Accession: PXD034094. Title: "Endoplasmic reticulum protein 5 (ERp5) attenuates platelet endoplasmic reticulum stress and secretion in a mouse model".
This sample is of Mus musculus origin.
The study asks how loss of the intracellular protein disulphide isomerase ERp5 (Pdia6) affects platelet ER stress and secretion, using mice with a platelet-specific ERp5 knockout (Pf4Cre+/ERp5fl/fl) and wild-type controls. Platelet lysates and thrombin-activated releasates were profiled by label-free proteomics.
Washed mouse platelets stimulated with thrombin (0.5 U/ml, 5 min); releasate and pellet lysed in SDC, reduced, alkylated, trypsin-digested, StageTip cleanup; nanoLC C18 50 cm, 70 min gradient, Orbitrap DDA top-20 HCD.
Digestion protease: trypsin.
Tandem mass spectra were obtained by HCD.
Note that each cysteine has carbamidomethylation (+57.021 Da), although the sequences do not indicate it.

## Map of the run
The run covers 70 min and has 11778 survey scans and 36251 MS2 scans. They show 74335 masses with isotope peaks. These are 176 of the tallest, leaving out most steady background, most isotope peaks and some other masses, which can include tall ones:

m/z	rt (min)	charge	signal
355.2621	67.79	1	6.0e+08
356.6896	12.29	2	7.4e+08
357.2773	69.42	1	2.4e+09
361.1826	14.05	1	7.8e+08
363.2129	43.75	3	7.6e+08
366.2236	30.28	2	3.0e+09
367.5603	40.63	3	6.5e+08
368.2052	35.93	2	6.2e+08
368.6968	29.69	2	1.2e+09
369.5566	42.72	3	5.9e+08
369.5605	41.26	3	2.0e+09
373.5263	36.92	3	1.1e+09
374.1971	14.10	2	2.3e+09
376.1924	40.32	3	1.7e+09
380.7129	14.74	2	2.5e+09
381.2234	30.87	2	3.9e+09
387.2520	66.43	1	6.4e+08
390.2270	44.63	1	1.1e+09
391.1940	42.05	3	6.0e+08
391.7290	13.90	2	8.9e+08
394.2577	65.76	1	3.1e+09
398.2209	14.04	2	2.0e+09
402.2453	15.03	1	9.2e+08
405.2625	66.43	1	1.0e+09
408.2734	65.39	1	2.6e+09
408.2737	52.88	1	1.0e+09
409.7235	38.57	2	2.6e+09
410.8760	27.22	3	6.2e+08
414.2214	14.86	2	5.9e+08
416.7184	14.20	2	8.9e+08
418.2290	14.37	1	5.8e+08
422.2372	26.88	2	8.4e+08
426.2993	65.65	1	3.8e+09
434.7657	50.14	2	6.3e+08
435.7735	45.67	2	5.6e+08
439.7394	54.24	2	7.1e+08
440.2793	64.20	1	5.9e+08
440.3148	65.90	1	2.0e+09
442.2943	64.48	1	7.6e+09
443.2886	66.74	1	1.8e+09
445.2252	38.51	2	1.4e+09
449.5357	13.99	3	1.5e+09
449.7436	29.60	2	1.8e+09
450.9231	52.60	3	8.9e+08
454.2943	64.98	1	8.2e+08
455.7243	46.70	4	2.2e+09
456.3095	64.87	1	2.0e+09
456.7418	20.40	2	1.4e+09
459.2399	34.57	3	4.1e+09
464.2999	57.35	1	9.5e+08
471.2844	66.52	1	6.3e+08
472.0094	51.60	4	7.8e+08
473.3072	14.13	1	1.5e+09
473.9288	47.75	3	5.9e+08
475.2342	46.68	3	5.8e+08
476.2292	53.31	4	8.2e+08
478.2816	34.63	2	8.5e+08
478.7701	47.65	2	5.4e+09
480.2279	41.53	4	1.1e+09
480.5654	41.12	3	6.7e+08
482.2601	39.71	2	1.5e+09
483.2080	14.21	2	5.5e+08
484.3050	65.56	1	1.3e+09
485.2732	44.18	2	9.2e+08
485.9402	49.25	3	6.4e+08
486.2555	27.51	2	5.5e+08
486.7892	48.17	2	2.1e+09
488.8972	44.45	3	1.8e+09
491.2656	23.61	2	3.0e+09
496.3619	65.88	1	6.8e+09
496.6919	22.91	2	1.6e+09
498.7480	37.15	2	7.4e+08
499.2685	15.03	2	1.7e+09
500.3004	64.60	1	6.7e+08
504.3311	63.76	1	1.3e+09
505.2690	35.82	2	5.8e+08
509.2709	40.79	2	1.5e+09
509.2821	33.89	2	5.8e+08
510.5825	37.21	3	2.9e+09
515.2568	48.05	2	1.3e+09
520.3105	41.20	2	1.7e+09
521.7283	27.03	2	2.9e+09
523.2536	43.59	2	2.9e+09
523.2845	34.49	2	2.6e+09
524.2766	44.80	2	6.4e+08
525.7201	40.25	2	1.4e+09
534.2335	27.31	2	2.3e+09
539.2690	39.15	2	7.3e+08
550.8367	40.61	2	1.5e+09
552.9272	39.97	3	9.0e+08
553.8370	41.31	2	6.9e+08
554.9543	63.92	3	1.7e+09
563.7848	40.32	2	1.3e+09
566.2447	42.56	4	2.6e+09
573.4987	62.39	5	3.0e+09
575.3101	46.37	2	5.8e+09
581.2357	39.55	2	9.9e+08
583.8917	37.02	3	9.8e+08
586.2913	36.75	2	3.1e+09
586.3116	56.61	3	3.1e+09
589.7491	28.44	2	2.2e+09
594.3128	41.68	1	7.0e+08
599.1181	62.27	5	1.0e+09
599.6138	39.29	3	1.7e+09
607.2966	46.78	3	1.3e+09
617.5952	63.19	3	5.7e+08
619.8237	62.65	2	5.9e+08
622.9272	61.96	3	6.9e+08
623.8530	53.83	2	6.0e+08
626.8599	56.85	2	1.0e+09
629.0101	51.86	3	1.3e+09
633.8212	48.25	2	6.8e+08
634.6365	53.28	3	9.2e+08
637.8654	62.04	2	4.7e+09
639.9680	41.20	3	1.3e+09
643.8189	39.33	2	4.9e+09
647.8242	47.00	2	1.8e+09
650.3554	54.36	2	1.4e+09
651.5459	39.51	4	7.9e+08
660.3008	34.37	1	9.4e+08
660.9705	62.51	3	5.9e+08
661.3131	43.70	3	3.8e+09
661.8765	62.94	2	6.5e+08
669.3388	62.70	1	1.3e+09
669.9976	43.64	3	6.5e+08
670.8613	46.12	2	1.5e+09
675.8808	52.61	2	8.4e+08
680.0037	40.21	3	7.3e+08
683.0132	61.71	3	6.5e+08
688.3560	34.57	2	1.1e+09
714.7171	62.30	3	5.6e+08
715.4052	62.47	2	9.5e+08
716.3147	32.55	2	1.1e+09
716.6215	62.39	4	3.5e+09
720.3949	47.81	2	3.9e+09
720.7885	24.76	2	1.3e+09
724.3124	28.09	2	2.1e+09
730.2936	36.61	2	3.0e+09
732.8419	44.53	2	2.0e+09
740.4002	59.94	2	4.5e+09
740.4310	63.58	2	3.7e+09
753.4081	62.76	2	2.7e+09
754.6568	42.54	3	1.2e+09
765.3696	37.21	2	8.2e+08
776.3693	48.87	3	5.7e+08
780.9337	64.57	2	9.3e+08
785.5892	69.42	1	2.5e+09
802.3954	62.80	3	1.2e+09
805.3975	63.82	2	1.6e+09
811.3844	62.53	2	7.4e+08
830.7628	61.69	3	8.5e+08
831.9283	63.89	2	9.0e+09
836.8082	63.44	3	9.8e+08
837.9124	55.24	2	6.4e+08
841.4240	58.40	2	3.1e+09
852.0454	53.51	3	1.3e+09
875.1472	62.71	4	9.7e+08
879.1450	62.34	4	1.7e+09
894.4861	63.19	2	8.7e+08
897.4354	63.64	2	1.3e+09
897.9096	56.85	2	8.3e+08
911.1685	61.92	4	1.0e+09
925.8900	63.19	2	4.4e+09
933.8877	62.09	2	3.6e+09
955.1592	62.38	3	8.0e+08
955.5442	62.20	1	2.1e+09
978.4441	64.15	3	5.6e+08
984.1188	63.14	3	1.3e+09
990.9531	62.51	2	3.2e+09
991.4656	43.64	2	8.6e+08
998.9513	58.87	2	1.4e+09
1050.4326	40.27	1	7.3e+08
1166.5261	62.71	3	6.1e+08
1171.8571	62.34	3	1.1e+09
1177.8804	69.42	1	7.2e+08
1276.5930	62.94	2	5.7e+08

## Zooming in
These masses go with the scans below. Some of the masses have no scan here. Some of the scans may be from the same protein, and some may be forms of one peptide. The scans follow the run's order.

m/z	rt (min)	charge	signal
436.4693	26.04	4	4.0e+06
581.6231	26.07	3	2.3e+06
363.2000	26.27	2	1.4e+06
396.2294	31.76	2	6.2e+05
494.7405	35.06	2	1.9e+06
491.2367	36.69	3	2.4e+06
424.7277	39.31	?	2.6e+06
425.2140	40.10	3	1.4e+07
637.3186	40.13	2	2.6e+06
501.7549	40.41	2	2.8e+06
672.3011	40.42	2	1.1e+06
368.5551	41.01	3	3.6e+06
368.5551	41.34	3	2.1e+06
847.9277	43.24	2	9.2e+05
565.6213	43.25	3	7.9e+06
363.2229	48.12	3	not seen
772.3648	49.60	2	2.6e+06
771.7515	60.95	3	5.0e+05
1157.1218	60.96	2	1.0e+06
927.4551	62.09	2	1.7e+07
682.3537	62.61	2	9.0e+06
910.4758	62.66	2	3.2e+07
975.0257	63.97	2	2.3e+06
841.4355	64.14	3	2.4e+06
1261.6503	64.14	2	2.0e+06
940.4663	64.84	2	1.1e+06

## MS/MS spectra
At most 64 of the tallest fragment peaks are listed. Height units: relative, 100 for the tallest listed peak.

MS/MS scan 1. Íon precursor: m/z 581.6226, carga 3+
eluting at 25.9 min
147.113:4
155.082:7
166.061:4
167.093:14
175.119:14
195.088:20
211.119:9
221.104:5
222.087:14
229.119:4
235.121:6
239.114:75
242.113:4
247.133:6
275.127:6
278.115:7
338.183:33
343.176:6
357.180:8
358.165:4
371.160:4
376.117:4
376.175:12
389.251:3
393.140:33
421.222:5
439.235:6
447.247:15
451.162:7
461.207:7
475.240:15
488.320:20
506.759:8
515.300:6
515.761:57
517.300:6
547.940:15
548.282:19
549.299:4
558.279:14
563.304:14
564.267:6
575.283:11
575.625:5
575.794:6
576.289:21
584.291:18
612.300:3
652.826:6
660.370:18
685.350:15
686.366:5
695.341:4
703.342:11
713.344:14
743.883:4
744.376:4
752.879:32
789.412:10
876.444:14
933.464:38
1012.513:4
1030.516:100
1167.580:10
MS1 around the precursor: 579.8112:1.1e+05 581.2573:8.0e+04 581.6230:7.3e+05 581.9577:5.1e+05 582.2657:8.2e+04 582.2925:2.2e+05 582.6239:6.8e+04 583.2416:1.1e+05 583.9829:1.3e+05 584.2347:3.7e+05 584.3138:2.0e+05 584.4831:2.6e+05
Sequences that fit:
* THVTHHPGSEGDVTLR: 99%
From: H-2 class I histocompatibility antigen, Q10 alpha chain (H2-Q10, P01898)
Peak assignments:
ion	m/z
internal-PG	155.082
y1	175.119
a2	211.119
b2-H2O	221.104
internal-HP	235.121
b2	239.114
internal-PGS	242.113
internal-HH-CO	247.133
internal-HH	275.127
b3	338.183
b6++	357.180
internal-THH-H2O	358.165
internal-THH	376.175
y3	389.251
b4-H2O	421.222
b4	439.235
internal-HVTH	475.240
y4	488.320
y10-H2O++	506.759
y10++	515.761
y15+++	547.940
b5-H2O	558.279
y11-H2O++	575.283
precursor-H2O+++	575.625
b5	576.289
y11++	584.291
y12++	652.826
y6	660.370
a6	685.350
b6-H2O	695.341
y13++	703.342
b6	713.344
y14++	752.879
y7	789.412
y8	876.444
y9	933.464
y10-H2O	1012.513
y10	1030.516
y11	1167.580

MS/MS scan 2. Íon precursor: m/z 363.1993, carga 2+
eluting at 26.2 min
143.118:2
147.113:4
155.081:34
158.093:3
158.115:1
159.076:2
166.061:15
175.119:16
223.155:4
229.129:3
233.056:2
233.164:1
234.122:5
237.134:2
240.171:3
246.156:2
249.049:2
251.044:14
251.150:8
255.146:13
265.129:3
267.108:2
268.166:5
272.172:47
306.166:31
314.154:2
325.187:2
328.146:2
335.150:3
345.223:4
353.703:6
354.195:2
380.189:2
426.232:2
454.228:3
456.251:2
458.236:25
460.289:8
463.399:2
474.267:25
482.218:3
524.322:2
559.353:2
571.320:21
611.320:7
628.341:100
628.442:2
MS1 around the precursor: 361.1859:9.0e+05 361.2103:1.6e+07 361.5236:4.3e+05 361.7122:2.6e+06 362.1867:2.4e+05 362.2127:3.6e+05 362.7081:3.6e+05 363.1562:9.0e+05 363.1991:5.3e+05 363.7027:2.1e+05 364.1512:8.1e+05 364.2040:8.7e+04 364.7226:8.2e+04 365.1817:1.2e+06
Sequences that fit:
* PGLGEPR: 98%
From: H-2 class I histocompatibility antigen, Q10 alpha chain (H2-Q10, P01898) (or a close relative)
Peak assignments:
ion	m/z
b2	155.081
y1-NH3	158.093
y1	175.119
a3	240.171
y2-NH3	255.146
b3	268.166
y2	272.172
b4	325.187
precursor-H2O++	354.195
a5	426.232
b5	454.228
y4	458.236
y5	571.320
y6-NH3	611.320
y6	628.341

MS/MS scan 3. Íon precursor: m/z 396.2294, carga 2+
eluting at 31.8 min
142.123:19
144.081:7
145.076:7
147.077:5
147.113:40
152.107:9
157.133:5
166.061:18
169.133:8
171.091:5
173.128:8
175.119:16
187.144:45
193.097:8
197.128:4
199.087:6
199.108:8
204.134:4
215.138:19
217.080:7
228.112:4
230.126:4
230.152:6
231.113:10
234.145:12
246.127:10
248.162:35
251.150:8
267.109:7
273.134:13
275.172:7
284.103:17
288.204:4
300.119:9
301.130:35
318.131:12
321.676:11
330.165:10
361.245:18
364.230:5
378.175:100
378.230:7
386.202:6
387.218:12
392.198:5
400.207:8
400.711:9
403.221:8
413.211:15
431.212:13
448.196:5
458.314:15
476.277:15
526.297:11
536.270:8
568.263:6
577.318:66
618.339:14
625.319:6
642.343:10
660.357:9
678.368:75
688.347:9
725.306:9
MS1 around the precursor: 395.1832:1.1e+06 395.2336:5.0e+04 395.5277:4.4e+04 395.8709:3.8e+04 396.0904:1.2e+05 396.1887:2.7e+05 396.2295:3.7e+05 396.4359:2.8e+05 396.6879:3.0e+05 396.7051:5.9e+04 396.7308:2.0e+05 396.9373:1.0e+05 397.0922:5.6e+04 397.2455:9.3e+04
Sequences that fit:
* LTDTLTK: 98%
From: Calaxin (Clxn, Q9D3N2)
Peak assignments:
ion	m/z
y1	147.113
a2	187.144
b2-H2O	197.128
b2	215.138
internal-TD	217.080
y2-H2O	230.152
y2	248.162
internal-TDT-H2O	300.119
internal-TDT	318.131
b3	330.165
y3	361.245
precursor-H2O++	387.218
a4	403.221
b4	431.212
y5	577.318
y6-H2O	660.357
y6	678.368

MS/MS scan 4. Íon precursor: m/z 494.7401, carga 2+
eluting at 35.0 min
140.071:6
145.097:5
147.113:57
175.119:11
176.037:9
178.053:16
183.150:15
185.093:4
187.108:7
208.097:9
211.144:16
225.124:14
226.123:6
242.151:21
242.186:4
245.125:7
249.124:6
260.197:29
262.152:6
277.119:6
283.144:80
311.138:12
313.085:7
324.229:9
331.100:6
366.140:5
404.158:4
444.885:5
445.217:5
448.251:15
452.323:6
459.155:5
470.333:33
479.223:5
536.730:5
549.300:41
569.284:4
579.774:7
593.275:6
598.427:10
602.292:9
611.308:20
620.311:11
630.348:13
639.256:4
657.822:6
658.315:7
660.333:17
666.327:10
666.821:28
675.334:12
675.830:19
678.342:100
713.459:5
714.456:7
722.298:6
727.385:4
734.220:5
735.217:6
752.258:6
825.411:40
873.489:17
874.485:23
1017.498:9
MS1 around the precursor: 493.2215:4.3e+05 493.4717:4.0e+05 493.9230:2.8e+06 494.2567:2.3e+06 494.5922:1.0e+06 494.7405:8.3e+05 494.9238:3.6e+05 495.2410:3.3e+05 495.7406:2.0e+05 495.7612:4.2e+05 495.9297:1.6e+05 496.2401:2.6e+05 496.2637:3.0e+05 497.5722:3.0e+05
Sequences that fit:
* YFETSVSR: 99%
From: H-2 class I histocompatibility antigen, Q10 alpha chain (H2-Q10, P01898)
Peak assignments:
ion	m/z
y1	175.119
y2-NH3	245.125
y2	262.152
a2	283.144
b2	311.138
y4	448.251
y5	549.300
y6-H2O	660.333
y6	678.342
y7	825.411

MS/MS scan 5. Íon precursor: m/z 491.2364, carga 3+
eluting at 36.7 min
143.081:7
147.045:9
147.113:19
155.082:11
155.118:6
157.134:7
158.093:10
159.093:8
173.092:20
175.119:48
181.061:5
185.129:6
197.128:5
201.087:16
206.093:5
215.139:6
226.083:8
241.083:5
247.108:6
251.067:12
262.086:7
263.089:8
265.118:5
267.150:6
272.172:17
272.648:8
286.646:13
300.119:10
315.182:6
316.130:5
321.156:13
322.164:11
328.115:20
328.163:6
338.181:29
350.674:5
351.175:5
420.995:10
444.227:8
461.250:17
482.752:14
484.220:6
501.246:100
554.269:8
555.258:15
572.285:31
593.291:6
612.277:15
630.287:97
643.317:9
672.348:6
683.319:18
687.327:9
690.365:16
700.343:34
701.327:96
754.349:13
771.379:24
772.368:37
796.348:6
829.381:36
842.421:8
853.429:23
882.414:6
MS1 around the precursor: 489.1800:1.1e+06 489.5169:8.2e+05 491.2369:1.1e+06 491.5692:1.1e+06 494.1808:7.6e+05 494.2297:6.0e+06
Sequences that fit:
* KWEQAGAAEYYR: 99%
From: H-2 class I histocompatibility antigen, Q10 alpha chain (H2-Q10, P01898) (or a close relative)
Peak assignments:
ion	m/z
internal-AA	143.081
b2++	158.093
immonium W	159.093
internal-AE-CO	173.092
y1	175.119
internal-AE	201.087
b4++	286.646
b2	315.182
internal-WE	316.130
y2-NH3	321.156
b5++	322.164
internal-QAGA	328.163
y2	338.181
b6++	350.674
b3	444.227
y3-NH3	484.220
y3	501.246
b4-H2O	554.269
b4-NH3	555.258
b4	572.285
y4-H2O	612.277
y4	630.287
b5	643.317
a6	672.348
b6-NH3	683.319
b6	700.343
y5	701.327
b7-NH3	754.349
b7	771.379
y6	772.368
y7	829.381
b8	842.421
y8-H2O	882.414

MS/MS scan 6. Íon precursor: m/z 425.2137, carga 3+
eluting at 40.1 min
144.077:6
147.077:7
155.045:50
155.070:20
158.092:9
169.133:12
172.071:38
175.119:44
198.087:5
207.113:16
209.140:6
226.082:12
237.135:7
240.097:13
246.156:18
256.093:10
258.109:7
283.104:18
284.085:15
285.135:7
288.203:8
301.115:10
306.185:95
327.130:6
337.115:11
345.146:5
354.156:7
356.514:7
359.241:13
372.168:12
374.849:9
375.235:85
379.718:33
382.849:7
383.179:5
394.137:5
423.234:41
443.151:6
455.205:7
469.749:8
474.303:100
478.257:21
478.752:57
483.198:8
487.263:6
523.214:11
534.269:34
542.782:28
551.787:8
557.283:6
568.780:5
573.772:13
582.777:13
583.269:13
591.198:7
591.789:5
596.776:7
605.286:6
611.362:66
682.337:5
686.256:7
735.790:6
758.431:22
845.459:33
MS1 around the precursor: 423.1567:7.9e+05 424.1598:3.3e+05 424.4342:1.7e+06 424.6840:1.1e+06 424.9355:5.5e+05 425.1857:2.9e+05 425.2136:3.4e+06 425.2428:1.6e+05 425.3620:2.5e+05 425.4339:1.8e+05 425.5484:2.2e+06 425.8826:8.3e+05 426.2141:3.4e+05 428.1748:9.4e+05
Sequences that fit:
* GNEQSFHVSLR: 99%
From: H-2 class I histocompatibility antigen, Q10 alpha chain (H2-Q10, P01898)
Peak assignments:
ion	m/z
a2	144.077
b2-NH3	155.045
y1-NH3	158.092
b2	172.071
y1	175.119
internal-HV-CO	209.140
internal-HV	237.135
internal-EQ-H2O	240.097
internal-EQ	258.109
b3-H2O	283.104
b3-NH3	284.085
internal-FH	285.135
y2	288.203
b3	301.115
y5++	306.185
internal-SFH-H2O	354.156
internal-SFH	372.168
y3	375.235
y6++	379.718
y7++	423.234
y4	474.303
y8-H2O++	478.257
y8-NH3++	478.752
y8++	487.263
y9-H2O++	542.782
y9++	551.787
y5	611.362
y6	758.431
y7	845.459

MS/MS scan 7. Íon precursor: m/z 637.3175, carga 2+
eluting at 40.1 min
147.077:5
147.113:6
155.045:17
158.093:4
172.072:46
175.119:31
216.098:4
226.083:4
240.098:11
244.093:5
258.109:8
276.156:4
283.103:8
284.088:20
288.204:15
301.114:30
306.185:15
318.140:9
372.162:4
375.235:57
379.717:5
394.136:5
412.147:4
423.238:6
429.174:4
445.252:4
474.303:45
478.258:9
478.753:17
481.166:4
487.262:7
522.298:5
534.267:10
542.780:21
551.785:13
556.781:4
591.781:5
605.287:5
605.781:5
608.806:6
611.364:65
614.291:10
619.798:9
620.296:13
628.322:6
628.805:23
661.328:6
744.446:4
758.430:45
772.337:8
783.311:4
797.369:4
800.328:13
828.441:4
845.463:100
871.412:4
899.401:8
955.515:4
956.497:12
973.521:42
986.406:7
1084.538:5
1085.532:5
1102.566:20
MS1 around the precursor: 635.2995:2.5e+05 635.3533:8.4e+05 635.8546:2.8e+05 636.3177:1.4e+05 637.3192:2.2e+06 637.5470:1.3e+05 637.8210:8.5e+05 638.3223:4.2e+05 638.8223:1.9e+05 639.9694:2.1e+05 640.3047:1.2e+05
Same neutral mass as scan 6, in a different charge state and at about the same time. The peaks in common include scan 6's y5, y5++, y6, y6++, y7, y7++, y8++ and y9++.
Sequences that fit:
* GNEQSFHVSLR: 99%
From: H-2 class I histocompatibility antigen, Q10 alpha chain (H2-Q10, P01898)
Peak assignments:
ion	m/z
b2-NH3	155.045
y1-NH3	158.093
b2	172.072
y1	175.119
internal-QS	216.098
internal-NE-H2O	226.083
internal-EQ-H2O	240.098
internal-NE	244.093
internal-EQ	258.109
b3-H2O	283.103
b3-NH3	284.088
y2	288.204
b3	301.114
y5++	306.185
y3	375.235
y6++	379.717
b4-NH3	412.147
y7++	423.238
b4	429.174
y4	474.303
y8-H2O++	478.258
y8-NH3++	478.753
y8++	487.262
y9-H2O++	542.780
y9++	551.785
y10++	608.806
y5	611.364
precursor-NH3++	628.805
y6	758.430
a7	772.337
b7-NH3	783.311
b7	800.328
y7-NH3	828.441
y7	845.463
b8	899.401
y8-H2O	955.515
y8-NH3	956.497
y8	973.521
y9-NH3	1085.532
y9	1102.566

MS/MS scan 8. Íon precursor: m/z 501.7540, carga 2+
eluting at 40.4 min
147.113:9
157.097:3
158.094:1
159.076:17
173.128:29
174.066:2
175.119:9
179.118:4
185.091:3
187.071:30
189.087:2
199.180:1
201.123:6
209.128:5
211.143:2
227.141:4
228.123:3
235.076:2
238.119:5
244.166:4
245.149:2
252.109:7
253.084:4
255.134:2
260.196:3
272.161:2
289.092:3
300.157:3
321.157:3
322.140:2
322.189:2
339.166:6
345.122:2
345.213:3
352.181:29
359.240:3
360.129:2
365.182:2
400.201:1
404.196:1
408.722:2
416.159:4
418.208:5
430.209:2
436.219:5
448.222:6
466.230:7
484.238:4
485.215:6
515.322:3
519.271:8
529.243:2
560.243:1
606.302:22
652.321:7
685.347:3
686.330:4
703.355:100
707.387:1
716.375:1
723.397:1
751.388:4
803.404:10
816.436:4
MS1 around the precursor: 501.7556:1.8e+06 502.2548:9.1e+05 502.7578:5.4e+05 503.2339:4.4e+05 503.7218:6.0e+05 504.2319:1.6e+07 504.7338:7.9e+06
Sequences that fit:
* DALPSCAIR: 99%
From: N-acetylmuramoyl-L-alanine amidase (Pglyrp2, Q8VCS0)
Peak assignments:
ion	m/z
internal-PS-CO	157.097
y1-NH3	158.094
a2	159.076
y1	175.119
internal-PS	185.091
b2	187.071
internal-LP	211.143
a3	272.161
b3	300.157
internal-PSC	345.122
y6++	352.181
y3	359.240
y7++	408.722
internal-PSCA	416.159
b5-H2O	466.230
b5	484.238
y4	519.271
internal-PSCAI	529.243
y5	606.302
y6-H2O	685.347
y6-NH3	686.330
y6	703.355
y7	816.436

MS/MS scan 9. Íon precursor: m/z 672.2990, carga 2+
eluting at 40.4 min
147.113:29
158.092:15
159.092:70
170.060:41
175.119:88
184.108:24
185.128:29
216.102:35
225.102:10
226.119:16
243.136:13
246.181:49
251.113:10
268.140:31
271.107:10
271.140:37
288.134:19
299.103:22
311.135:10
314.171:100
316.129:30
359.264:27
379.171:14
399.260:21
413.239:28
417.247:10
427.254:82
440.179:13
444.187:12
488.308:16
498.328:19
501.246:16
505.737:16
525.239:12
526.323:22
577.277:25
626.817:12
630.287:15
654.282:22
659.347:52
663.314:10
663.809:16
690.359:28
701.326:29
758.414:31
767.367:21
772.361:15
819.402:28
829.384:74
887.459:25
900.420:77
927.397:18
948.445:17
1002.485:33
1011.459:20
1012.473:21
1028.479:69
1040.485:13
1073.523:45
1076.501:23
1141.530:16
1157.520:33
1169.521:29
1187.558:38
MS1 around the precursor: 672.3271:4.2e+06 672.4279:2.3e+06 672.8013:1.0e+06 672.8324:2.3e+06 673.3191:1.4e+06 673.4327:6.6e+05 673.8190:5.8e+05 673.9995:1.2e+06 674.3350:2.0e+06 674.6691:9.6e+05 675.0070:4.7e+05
Relative to scan 5, this peptide measures about 128.10 Da lighter. The peaks in common include that scan's y1, y3, y4, y5, y6 and y7. Moved by the same mass: that scan's b3 to 316.129 (b2 here), b4 to 444.187 (b3 here).
Sequences that fit:
* WEQAGAAEYYR: 90%
From: H-2 class I histocompatibility antigen, Q10 alpha chain (H2-Q10, P01898) (or a close relative)
Peak assignments:
ion	m/z
y1-NH3	158.092
immonium W	159.092
y1	175.119
internal-AGAA	271.140
a2	288.134
b2	316.129
b3	444.187
y3	501.246
y9-H2O++	505.737
y4	630.287
y5	701.326
y6	772.361
y7	829.384
y8	900.420
y9-NH3	1011.459
y9	1028.479
y10	1157.520

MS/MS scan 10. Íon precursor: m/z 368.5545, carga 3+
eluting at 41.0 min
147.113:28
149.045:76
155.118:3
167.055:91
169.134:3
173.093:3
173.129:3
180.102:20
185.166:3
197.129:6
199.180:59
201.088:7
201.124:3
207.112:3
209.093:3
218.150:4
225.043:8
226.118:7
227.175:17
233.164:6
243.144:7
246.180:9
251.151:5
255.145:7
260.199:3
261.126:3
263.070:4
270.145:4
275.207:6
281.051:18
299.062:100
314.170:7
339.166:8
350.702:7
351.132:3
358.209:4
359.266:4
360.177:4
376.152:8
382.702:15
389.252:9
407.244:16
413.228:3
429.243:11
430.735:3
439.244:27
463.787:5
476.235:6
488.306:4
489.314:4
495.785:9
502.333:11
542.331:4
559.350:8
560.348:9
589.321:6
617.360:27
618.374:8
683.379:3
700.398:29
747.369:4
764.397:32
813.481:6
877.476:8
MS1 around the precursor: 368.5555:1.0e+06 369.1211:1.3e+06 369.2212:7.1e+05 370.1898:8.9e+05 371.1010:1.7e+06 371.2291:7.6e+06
Sequences that fit:
* ILLM(ox)DLNKK: 99%
From: Serum paraoxonase/arylesterase 1 (Pon1, P52430)
Peak assignments:
ion	m/z
y1	147.113
a2	199.180
b2	227.175
y2	275.207
y6-CH4SO++	350.702
internal-LM(ox)D	376.152
y6++	382.702
y3	389.252
y7-CH4SO++	407.244
y7-NH3++	430.735
y7++	439.244
y8-CH4SO++	463.787
y8++	495.785
y4	502.333
y5	617.360
y6-CH4SO	700.398
y6-NH3	747.369
y6	764.397
y7-CH4SO	813.481
y7	877.476
Further peaks fit a co-eluting peptide: KQTALAELVK (3+), giving y2 246.180, b3 358.209, y3 359.266, b4 429.243, y4 488.306, b5 542.331

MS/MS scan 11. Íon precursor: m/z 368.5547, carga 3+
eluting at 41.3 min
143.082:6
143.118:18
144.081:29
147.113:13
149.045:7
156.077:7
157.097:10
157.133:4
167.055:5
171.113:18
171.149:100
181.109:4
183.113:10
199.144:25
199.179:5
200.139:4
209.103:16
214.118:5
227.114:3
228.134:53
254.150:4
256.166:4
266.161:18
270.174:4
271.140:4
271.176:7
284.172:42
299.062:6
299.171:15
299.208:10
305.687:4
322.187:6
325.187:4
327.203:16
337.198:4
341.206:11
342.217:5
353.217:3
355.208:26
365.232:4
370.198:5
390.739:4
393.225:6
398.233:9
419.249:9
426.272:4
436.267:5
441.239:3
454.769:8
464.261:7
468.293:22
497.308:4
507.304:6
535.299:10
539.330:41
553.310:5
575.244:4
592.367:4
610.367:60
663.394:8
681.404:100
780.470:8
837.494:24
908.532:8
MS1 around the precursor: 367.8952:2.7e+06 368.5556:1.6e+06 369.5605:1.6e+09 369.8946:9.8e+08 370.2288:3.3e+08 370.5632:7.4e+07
Sequences that fit:
* ILLM(ox)DLNKK: 60%
From: Serum paraoxonase/arylesterase 1 (Pon1, P52430), if the peptide is right
Peak assignments:
ion	m/z
y1	147.113
a2	199.179

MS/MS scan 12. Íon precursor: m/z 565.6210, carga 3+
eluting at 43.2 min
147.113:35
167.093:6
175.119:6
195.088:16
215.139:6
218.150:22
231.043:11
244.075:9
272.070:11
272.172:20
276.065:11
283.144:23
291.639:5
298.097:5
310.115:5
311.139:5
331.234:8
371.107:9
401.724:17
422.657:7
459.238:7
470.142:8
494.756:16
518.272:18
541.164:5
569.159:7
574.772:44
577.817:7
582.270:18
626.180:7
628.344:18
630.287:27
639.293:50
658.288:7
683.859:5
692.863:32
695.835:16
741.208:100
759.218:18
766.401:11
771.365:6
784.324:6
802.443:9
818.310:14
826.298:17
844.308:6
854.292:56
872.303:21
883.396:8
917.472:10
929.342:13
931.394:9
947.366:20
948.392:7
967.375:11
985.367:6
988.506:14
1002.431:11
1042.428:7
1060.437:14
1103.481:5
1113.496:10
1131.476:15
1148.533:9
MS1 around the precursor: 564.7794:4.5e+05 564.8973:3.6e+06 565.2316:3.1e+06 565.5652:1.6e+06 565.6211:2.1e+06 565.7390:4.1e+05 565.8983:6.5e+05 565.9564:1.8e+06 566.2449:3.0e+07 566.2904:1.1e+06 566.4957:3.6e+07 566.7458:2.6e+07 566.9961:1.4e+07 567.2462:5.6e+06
Relative to scan 2, this peptide measures about 969.46 Da heavier. Shared peaks include scan 2's y1, y2 and y6.
Sequences that fit:
* YFETSVSRPGLGEPR: 90%
From: H-2 class I histocompatibility antigen, Q10 alpha chain (H2-Q10, P01898)
Peak assignments:
ion	m/z
y1	175.119
y2	272.172
a2	283.144
b2	311.139
y11++	577.817
y6	628.344
y13-H2O++	683.859
y13++	692.863
y14++	766.401
Further peaks fit a co-eluting peptide: ECCHGDLLECADDRAELAK (4+), giving y1 147.113, y2 218.150, y3 331.234, b6 759.218, y7 802.443, b7 872.303, y8 917.472, y9 988.506, y10 1148.533

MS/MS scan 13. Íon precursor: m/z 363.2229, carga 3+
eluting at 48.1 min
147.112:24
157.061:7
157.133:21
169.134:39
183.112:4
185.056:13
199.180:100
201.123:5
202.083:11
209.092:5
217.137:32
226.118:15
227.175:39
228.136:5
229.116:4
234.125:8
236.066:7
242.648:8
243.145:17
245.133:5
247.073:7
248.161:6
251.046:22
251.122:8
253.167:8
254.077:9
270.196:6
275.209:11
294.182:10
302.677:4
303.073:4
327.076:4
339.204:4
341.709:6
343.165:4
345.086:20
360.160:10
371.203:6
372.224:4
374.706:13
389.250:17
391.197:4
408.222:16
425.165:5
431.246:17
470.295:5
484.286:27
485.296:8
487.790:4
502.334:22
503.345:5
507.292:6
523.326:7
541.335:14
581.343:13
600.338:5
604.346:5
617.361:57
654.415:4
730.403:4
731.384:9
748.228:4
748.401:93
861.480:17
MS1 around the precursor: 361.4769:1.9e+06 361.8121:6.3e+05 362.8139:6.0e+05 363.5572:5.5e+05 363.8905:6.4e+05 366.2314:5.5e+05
Against scan 10, the neutral mass is about 15.99 Da lighter. The peaks in common include scan 10's b2, y1, y2, y3, y4 and y5. Moved by the same mass, divided by the ion's charge: that scan's y6 to 748.401, y6++ to 374.706, y7 to 861.480, y7++ to 431.246, y8++ to 487.790.
Sequences that fit:
* ILLMDLNKK: 99%
From: Serum paraoxonase/arylesterase 1 (Pon1, P52430)
Peak assignments:
ion	m/z
y1	147.112
a2	199.180
internal-DL-CO	201.123
internal-LM-CO	217.137
b2	227.175
internal-DL	229.116
internal-NK	243.145
internal-LM	245.133
internal-MD	247.073
y2	275.209
internal-LMD	360.160
y3-NH3	372.224
y6++	374.706
y3	389.250
y7++	431.246
y8++	487.790
y4	502.334
y5-NH3	600.338
y5	617.361
y6	748.401
y7	861.480

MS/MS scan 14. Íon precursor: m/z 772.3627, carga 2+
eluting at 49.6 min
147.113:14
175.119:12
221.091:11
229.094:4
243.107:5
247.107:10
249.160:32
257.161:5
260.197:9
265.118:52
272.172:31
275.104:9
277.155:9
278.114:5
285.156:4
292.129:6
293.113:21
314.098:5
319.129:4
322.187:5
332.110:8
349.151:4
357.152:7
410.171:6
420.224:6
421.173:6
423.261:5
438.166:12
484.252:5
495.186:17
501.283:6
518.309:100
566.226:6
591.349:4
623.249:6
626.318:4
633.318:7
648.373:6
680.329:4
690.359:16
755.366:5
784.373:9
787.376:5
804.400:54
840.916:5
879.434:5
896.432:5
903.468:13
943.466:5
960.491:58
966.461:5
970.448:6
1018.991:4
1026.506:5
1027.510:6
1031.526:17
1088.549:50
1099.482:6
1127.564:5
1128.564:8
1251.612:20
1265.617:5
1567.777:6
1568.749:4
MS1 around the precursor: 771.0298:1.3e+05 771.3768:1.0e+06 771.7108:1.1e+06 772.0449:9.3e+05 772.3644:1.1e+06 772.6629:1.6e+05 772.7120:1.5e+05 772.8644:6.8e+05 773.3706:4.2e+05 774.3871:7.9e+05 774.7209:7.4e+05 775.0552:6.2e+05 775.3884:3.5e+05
Sequences that fit:
* EYYGAGVNGDPVFR: 99%
From: N-acetylmuramoyl-L-alanine amidase (Pglyrp2, Q8VCS0)
Peak assignments:
ion	m/z
y1	175.119
internal-YG	221.091
a2	265.118
b2-H2O	275.104
internal-GAGV	285.156
internal-YGA	292.129
b2	293.113
y2	322.187
internal-YGAG	349.151
b3-H2O	438.166
b4-H2O	495.186
y4-NH3	501.283
y4	518.309
b5-H2O	566.226
b6-H2O	623.249
y6	690.359
y7-NH3	787.376
y7	804.400
y8	903.468
y9-NH3	943.466
y9	960.491
y10	1031.526
y11	1088.549
y12	1251.612

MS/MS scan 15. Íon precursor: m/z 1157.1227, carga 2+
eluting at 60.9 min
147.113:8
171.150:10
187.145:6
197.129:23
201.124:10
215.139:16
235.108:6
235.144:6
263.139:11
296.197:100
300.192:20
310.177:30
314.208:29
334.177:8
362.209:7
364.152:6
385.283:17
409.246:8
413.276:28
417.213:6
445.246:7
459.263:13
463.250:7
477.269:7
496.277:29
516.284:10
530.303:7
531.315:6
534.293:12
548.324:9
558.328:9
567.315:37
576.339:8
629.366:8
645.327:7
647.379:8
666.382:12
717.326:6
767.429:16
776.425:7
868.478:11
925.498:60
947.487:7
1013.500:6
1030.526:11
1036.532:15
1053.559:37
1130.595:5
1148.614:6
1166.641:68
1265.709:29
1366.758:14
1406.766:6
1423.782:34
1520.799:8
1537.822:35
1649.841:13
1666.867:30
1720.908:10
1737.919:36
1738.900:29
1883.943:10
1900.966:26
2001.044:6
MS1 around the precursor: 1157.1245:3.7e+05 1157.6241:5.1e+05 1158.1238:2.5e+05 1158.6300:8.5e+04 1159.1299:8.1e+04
Sequences that fit:
* ITVVYAENGTVLQGTTVASVYK: 99%
From: Serum paraoxonase/arylesterase 1 (Pon1, P52430)
Peak assignments:
ion	m/z
y1	147.113
a2	187.145
b2-H2O	197.129
internal-TV	201.124
b2	215.139
internal-YA	235.108
internal-VY-CO	235.144
internal-VY	263.139
b3-H2O	296.197
internal-TVV	300.192
y2	310.177
b3	314.208
internal-VYA	334.177
internal-VVY	362.209
internal-YAE	364.152
a4	385.283
y3	409.246
b4	413.276
y4	496.277
b5-H2O	558.328
y5	567.315
b5	576.339
b6-H2O	629.366
b6	647.379
y6	666.382
y7	767.429
b7	776.425
y8	868.478
y9	925.498
b9	947.487
b10-H2O	1030.526
y10-NH3	1036.532
y10	1053.559
precursor-NH3++	1148.614
y11	1166.641
y12	1265.709
y13	1366.758
y14-NH3	1406.766
y14	1423.782
y15-NH3	1520.799
y15	1537.822
y16-NH3	1649.841
y16	1666.867
y17	1737.919
y18-NH3	1883.943
y18	1900.966

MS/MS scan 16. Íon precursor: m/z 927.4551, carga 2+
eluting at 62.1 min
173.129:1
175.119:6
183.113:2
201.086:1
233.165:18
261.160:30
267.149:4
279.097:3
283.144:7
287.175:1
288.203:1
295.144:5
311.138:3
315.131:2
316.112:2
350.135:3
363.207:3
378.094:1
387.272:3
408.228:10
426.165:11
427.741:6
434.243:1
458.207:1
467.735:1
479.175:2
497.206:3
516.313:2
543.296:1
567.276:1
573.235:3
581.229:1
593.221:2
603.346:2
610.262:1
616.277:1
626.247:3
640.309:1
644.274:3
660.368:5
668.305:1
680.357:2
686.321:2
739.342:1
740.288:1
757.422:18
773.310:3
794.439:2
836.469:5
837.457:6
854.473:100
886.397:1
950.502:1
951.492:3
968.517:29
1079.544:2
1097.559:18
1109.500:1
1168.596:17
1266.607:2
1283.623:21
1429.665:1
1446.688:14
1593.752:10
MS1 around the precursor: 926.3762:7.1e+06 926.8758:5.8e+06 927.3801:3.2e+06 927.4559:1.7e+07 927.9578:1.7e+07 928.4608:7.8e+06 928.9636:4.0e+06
Sequences that fit:
* IFFYDAENPPGSEVLR: 99%
From: Serum paraoxonase/arylesterase 1 (Pon1, P52430)
Peak assignments:
ion	m/z
y1	175.119
internal-AE	201.086
a2	233.165
b2	261.160
internal-FF-CO	267.149
internal-YD	279.097
internal-FY-CO	283.144
y2	288.203
internal-FF	295.144
internal-FY	311.138
internal-AEN	315.131
internal-DAE	316.112
internal-YDA	350.135
y3	387.272
b3	408.228
internal-FYD	426.165
y8++	427.741
internal-FFY	458.207
internal-YDAE	479.175
internal-FYDA	497.206
y4	516.313
internal-PPGSEV	567.276
internal-FFYD	573.235
y5	603.346
y6	660.368
b5-H2O	668.305
b5	686.321
b6-H2O	739.342
y7	757.422
y8-H2O	836.469
y8	854.473
b7	886.397
y9-H2O	950.502
y9-NH3	951.492
y9	968.517
y10-H2O	1079.544
y10	1097.559
y11	1168.596
y12-NH3	1266.607
y12	1283.623
y13-NH3	1429.665
y13	1446.688
y14	1593.752

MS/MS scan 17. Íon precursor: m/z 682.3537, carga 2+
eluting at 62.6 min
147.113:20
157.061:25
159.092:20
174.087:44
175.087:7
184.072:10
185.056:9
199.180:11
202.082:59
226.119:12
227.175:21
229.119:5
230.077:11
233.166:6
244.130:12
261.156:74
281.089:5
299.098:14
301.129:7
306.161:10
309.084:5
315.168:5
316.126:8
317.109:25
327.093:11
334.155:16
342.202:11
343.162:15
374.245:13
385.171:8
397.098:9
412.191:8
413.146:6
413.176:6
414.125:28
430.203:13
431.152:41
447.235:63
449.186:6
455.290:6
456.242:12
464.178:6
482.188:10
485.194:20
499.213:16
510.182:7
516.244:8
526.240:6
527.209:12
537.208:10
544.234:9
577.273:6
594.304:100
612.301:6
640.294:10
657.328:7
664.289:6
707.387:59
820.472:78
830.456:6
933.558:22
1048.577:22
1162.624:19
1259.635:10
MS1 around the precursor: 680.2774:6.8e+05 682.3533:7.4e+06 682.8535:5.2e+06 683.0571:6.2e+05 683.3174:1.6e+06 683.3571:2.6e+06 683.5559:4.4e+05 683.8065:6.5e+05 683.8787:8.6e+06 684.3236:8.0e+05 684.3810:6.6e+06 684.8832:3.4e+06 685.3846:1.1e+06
Sequences that fit:
* NSNDILIFWNK: 99%
From: C-reactive protein (Crp, P14847)
Peak assignments:
ion	m/z
y1	147.113
immonium W	159.092
a2	174.087
b2-H2O	184.072
b2-NH3	185.056
internal-IL-CO	199.180
b2	202.082
internal-IL	227.175
internal-DI	229.119
internal-ND	230.077
y2-NH3	244.130
y2	261.156
b3-NH3	299.098
internal-WN	301.129
internal-FW-CO	306.161
b3	316.126
internal-SND	317.109
internal-FW	334.155
internal-DIL	342.202
internal-NDI	343.162
internal-LIF	374.245
b4-H2O	413.146
b4-NH3	414.125
b4	431.152
y3	447.235
internal-NDIL	456.242
a5	516.244
b5-NH3	527.209
b5	544.234
y4-NH3	577.273
y4	594.304
b6-NH3	640.294
y5	707.387
y6	820.472
y7	933.558
y8	1048.577
y9	1162.624

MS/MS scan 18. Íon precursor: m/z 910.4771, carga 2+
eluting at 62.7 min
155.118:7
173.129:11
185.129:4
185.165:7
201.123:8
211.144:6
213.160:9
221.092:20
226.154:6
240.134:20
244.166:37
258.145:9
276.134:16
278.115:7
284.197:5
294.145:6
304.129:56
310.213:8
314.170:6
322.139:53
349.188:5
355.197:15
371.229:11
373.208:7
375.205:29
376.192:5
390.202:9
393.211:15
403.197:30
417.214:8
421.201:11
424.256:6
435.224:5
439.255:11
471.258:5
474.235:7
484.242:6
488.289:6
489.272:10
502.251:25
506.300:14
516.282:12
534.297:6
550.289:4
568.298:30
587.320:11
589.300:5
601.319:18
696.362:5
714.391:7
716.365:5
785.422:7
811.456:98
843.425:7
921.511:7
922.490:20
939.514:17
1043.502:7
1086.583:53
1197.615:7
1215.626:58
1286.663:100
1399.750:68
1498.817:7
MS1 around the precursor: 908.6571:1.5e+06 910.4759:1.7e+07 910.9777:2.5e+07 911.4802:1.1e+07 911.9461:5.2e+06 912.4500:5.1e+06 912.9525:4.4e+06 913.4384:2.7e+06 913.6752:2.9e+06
Sequences that fit: no reliable match

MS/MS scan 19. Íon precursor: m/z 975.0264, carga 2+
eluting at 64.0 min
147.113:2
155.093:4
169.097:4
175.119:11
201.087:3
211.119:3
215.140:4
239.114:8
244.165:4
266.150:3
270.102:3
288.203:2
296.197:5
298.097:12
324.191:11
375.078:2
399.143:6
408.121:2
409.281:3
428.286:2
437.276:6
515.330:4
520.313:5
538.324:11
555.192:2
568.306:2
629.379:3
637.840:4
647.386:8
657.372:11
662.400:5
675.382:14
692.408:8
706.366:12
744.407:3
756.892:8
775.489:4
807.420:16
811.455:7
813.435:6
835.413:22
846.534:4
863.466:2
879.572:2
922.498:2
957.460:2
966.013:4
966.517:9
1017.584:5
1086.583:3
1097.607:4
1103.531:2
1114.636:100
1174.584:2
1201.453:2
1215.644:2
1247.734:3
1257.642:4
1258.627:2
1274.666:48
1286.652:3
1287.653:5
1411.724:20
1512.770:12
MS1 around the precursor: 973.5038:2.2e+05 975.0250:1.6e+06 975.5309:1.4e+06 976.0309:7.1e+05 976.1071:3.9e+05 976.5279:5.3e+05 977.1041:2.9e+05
Sequences that fit:
* (pyro)-QLVLTHCPGNALFNLLR: 99%
From: N-acetylmuramoyl-L-alanine amidase (Pglyrp2, Q8VCS0)
Peak assignments:
ion	m/z
y1	175.119
internal-TH-CO	211.119
internal-LT	215.140
internal-TH	239.114
internal-HC-CO	270.102
y2	288.203
a3	296.197
internal-HC	298.097
b3	324.191
internal-THC	399.143
a4	409.281
b4	437.276
y4	515.330
b5-H2O	520.313
b5	538.324
y11++	637.840
a6	647.386
b6-H2O	657.372
y5	662.400
b6	675.382
y12++	706.366
y13++	756.892
y6	775.489
a7	807.420
y14++	813.435
b7	835.413
precursor-H2O++	966.013
precursor-NH3++	966.517
y9	1017.584
y10-NH3	1097.607
b10	1103.531
y10	1114.636
y11-NH3	1257.642
y11	1274.666
b12	1287.653
y12	1411.724
y13	1512.770

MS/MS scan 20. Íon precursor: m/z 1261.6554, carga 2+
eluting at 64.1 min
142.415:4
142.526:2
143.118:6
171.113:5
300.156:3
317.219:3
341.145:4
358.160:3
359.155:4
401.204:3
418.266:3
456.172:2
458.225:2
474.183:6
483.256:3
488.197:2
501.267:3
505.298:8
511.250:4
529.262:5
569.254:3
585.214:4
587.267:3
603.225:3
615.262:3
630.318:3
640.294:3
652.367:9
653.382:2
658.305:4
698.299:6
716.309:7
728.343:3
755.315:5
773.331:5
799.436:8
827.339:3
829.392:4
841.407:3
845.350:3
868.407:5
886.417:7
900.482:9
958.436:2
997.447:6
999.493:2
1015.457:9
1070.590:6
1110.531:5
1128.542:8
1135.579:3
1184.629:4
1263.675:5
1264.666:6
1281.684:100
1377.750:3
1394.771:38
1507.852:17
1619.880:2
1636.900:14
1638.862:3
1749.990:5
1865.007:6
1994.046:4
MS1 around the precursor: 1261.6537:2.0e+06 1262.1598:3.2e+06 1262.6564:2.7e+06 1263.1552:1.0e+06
Sequences that fit:
* GIETGAEDLEILPNGLTFFSTGLK: 99%
From: Serum paraoxonase/arylesterase 1 (Pon1, P52430)
Peak assignments:
ion	m/z
a2	143.118
b2	171.113
b3	300.156
y3	317.219
internal-EDL	358.160
internal-ETGA	359.155
b4	401.204
y4	418.266
b5	458.225
internal-PNGLT	483.256
a6	501.267
y5	505.298
b6-H2O	511.250
b6	529.262
b7-H2O	640.294
y6	652.367
b7	658.305
b8-H2O	755.315
b8	773.331
y7	799.436
b9-H2O	868.407
b9	886.417
y8	900.482
b10-H2O	997.447
b10	1015.457
y10	1070.590
b11-H2O	1110.531
b11	1128.542
y11	1184.629
y12-H2O	1263.675
y12-NH3	1264.666
y12	1281.684
y13-NH3	1377.750
y13	1394.771
y14	1507.852
y15-NH3	1619.880
y15	1636.900
y16	1749.990
y17	1865.007
y18	1994.046

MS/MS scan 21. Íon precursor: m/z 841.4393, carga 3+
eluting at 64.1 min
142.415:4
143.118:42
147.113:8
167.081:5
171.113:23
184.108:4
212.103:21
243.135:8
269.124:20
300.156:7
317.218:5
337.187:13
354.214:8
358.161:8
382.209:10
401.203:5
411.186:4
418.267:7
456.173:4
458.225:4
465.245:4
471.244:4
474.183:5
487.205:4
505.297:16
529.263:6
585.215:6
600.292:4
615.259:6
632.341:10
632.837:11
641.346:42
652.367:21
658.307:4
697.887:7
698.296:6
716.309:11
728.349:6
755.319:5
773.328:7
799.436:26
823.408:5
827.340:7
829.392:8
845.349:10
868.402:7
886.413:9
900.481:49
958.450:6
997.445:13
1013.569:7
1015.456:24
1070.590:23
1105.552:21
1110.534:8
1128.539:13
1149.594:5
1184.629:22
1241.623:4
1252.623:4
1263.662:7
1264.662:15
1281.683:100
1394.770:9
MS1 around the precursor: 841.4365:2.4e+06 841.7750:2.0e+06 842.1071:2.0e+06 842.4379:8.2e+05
Same neutral mass as scan 20, at another charge and at about the same time. The peaks in common include scan 20's y5, y6, y7, y8, y10, y11, y12 and y13.
Sequences that fit:
* GIETGAEDLEILPNGLTFFSTGLK: 99%
From: Serum paraoxonase/arylesterase 1 (Pon1, P52430)
Peak assignments:
ion	m/z
a2	143.118
y1	147.113
b2	171.113
internal-PN-CO	184.108
internal-PN	212.103
internal-IE	243.135
internal-PNG	269.124
b3	300.156
y3	317.218
internal-EDL	358.161
internal-LPNG	382.209
b4	401.203
y4	418.267
b5	458.225
internal-DLEI	471.244
internal-EDLE	487.205
y5	505.297
b6	529.263
y12-H2O++	632.341
y12-NH3++	632.837
y12++	641.346
y6	652.367
b7	658.307
y13++	697.887
b8-H2O	755.319
b8	773.328
y7	799.436
b9-H2O	868.402
b9	886.413
y8	900.481
b10-H2O	997.445
y9	1013.569
b10	1015.456
y10	1070.590
b11-H2O	1110.534
b11	1128.539
y11	1184.629
b12	1241.623
y12-H2O	1263.662
y12-NH3	1264.662
y12	1281.683
y13	1394.770

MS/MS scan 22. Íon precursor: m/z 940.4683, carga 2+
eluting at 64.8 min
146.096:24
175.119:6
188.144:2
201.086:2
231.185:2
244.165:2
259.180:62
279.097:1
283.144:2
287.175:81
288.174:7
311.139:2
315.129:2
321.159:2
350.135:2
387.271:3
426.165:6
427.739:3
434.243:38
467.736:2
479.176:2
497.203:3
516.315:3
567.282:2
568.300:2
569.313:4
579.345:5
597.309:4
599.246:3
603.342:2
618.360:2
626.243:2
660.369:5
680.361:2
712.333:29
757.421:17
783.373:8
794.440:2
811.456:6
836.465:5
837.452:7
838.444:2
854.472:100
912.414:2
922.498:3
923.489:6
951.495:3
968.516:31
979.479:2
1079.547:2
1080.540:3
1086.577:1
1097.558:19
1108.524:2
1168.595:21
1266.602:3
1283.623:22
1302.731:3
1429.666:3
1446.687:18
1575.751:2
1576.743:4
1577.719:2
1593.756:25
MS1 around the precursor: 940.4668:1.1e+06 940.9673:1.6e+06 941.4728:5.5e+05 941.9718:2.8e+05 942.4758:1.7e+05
Compared with scan 16, this peptide measures about 26.03 Da heavier. Shared peaks include scan 16's y8, y8++, y9, y10, y11, y12, y13 and y14. Moved by the same mass: scan 16's b3 to 434.243, b5 to 712.333, b7 to 912.414.
Sequences that fit:
* (+26)-IFFYDAENPPGSEVLR: 90%
From: Serum paraoxonase/arylesterase 1 (Pon1, P52430)
Peak assignments:
ion	m/z
y1	175.119
internal-AE	201.086
a2	259.180
internal-YD	279.097
internal-FY-CO	283.144
b2	287.175
internal-FY	311.139
internal-AEN	315.129
internal-YDA	350.135
y3	387.271
internal-FYD	426.165
y8++	427.739
b3	434.243
internal-YDAE	479.176
internal-FYDA	497.203
y4	516.315
a4	569.313
b4	597.309
y5	603.342
y6	660.369
b5	712.333
y7	757.421
b6	783.373
y8-H2O	836.465
y8-NH3	837.452
y8	854.472
b7	912.414
y9-NH3	951.495
y9	968.516
y10-H2O	1079.547
y10-NH3	1080.540
y10	1097.558
y11	1168.595
y12-NH3	1266.602
y12	1283.623
y13-NH3	1429.666
y13	1446.687
y14-H2O	1575.751
y14	1593.756

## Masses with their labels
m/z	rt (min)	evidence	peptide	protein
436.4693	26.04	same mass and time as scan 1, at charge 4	THVTHHPGSEGDVTLR	H2-Q10
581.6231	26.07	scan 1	THVTHHPGSEGDVTLR	H2-Q10
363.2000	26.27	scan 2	PGLGEPR	H2-Q10 (or a close relative)
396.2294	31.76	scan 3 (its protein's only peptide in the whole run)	LTDTLTK	Clxn (rests on one peptide)
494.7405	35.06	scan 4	YFETSVSR	H2-Q10
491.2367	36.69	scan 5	KWEQAGAAEYYR	H2-Q10 (or a close relative)
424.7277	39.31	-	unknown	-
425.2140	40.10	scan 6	GNEQSFHVSLR	H2-Q10
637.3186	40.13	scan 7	GNEQSFHVSLR	H2-Q10
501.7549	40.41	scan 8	DALPSCAIR	Pglyrp2
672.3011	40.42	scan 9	WEQAGAAEYYR	H2-Q10 (or a close relative)
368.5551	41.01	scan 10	ILLM(ox)DLNKK	Pon1
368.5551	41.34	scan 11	ILLM(ox)DLNKK (uncertain)	Pon1, if the peptide is right
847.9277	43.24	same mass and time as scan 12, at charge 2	YFETSVSRPGLGEPR	H2-Q10
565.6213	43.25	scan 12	YFETSVSRPGLGEPR	H2-Q10
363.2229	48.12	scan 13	ILLMDLNKK	Pon1
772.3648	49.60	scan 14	EYYGAGVNGDPVFR	Pglyrp2
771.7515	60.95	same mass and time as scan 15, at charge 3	ITVVYAENGTVLQGTTVASVYK	Pon1
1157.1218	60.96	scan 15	ITVVYAENGTVLQGTTVASVYK	Pon1
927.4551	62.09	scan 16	IFFYDAENPPGSEVLR	Pon1
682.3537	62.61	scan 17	NSNDILIFWNK	Crp
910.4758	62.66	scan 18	unknown	-
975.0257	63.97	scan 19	(pyro)-QLVLTHCPGNALFNLLR	Pglyrp2
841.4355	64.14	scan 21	GIETGAEDLEILPNGLTFFSTGLK	Pon1
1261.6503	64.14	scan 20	GIETGAEDLEILPNGLTFFSTGLK	Pon1
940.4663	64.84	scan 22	(+26)-IFFYDAENPPGSEVLR	Pon1

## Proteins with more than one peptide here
- Scans 1, 2, 4, 5, 6, 7, 9 and 12: 7 peptides of H-2 class I histocompatibility antigen, Q10 alpha chain (H2-Q10, P01898). These scans cover residues 31-45, 93-103, 170-181 and 211-226 of its 325 residues. 3 of the peptides could also come from a close relative.
- Scans 8, 14 and 19: 3 peptides of N-acetylmuramoyl-L-alanine amidase (Pglyrp2, Q8VCS0). These scans cover residues 282-295, 481-489 and 504-520 of its 530 residues.
- Scans 10, 13, 15, 16, 20, 21 and 22: 4 peptides of Serum paraoxonase/arylesterase 1 (Pon1, P52430). These scans cover residues 47-70, 85-93, 291-306 and 317-338 of its 355 residues. Scan 11 may belong here too.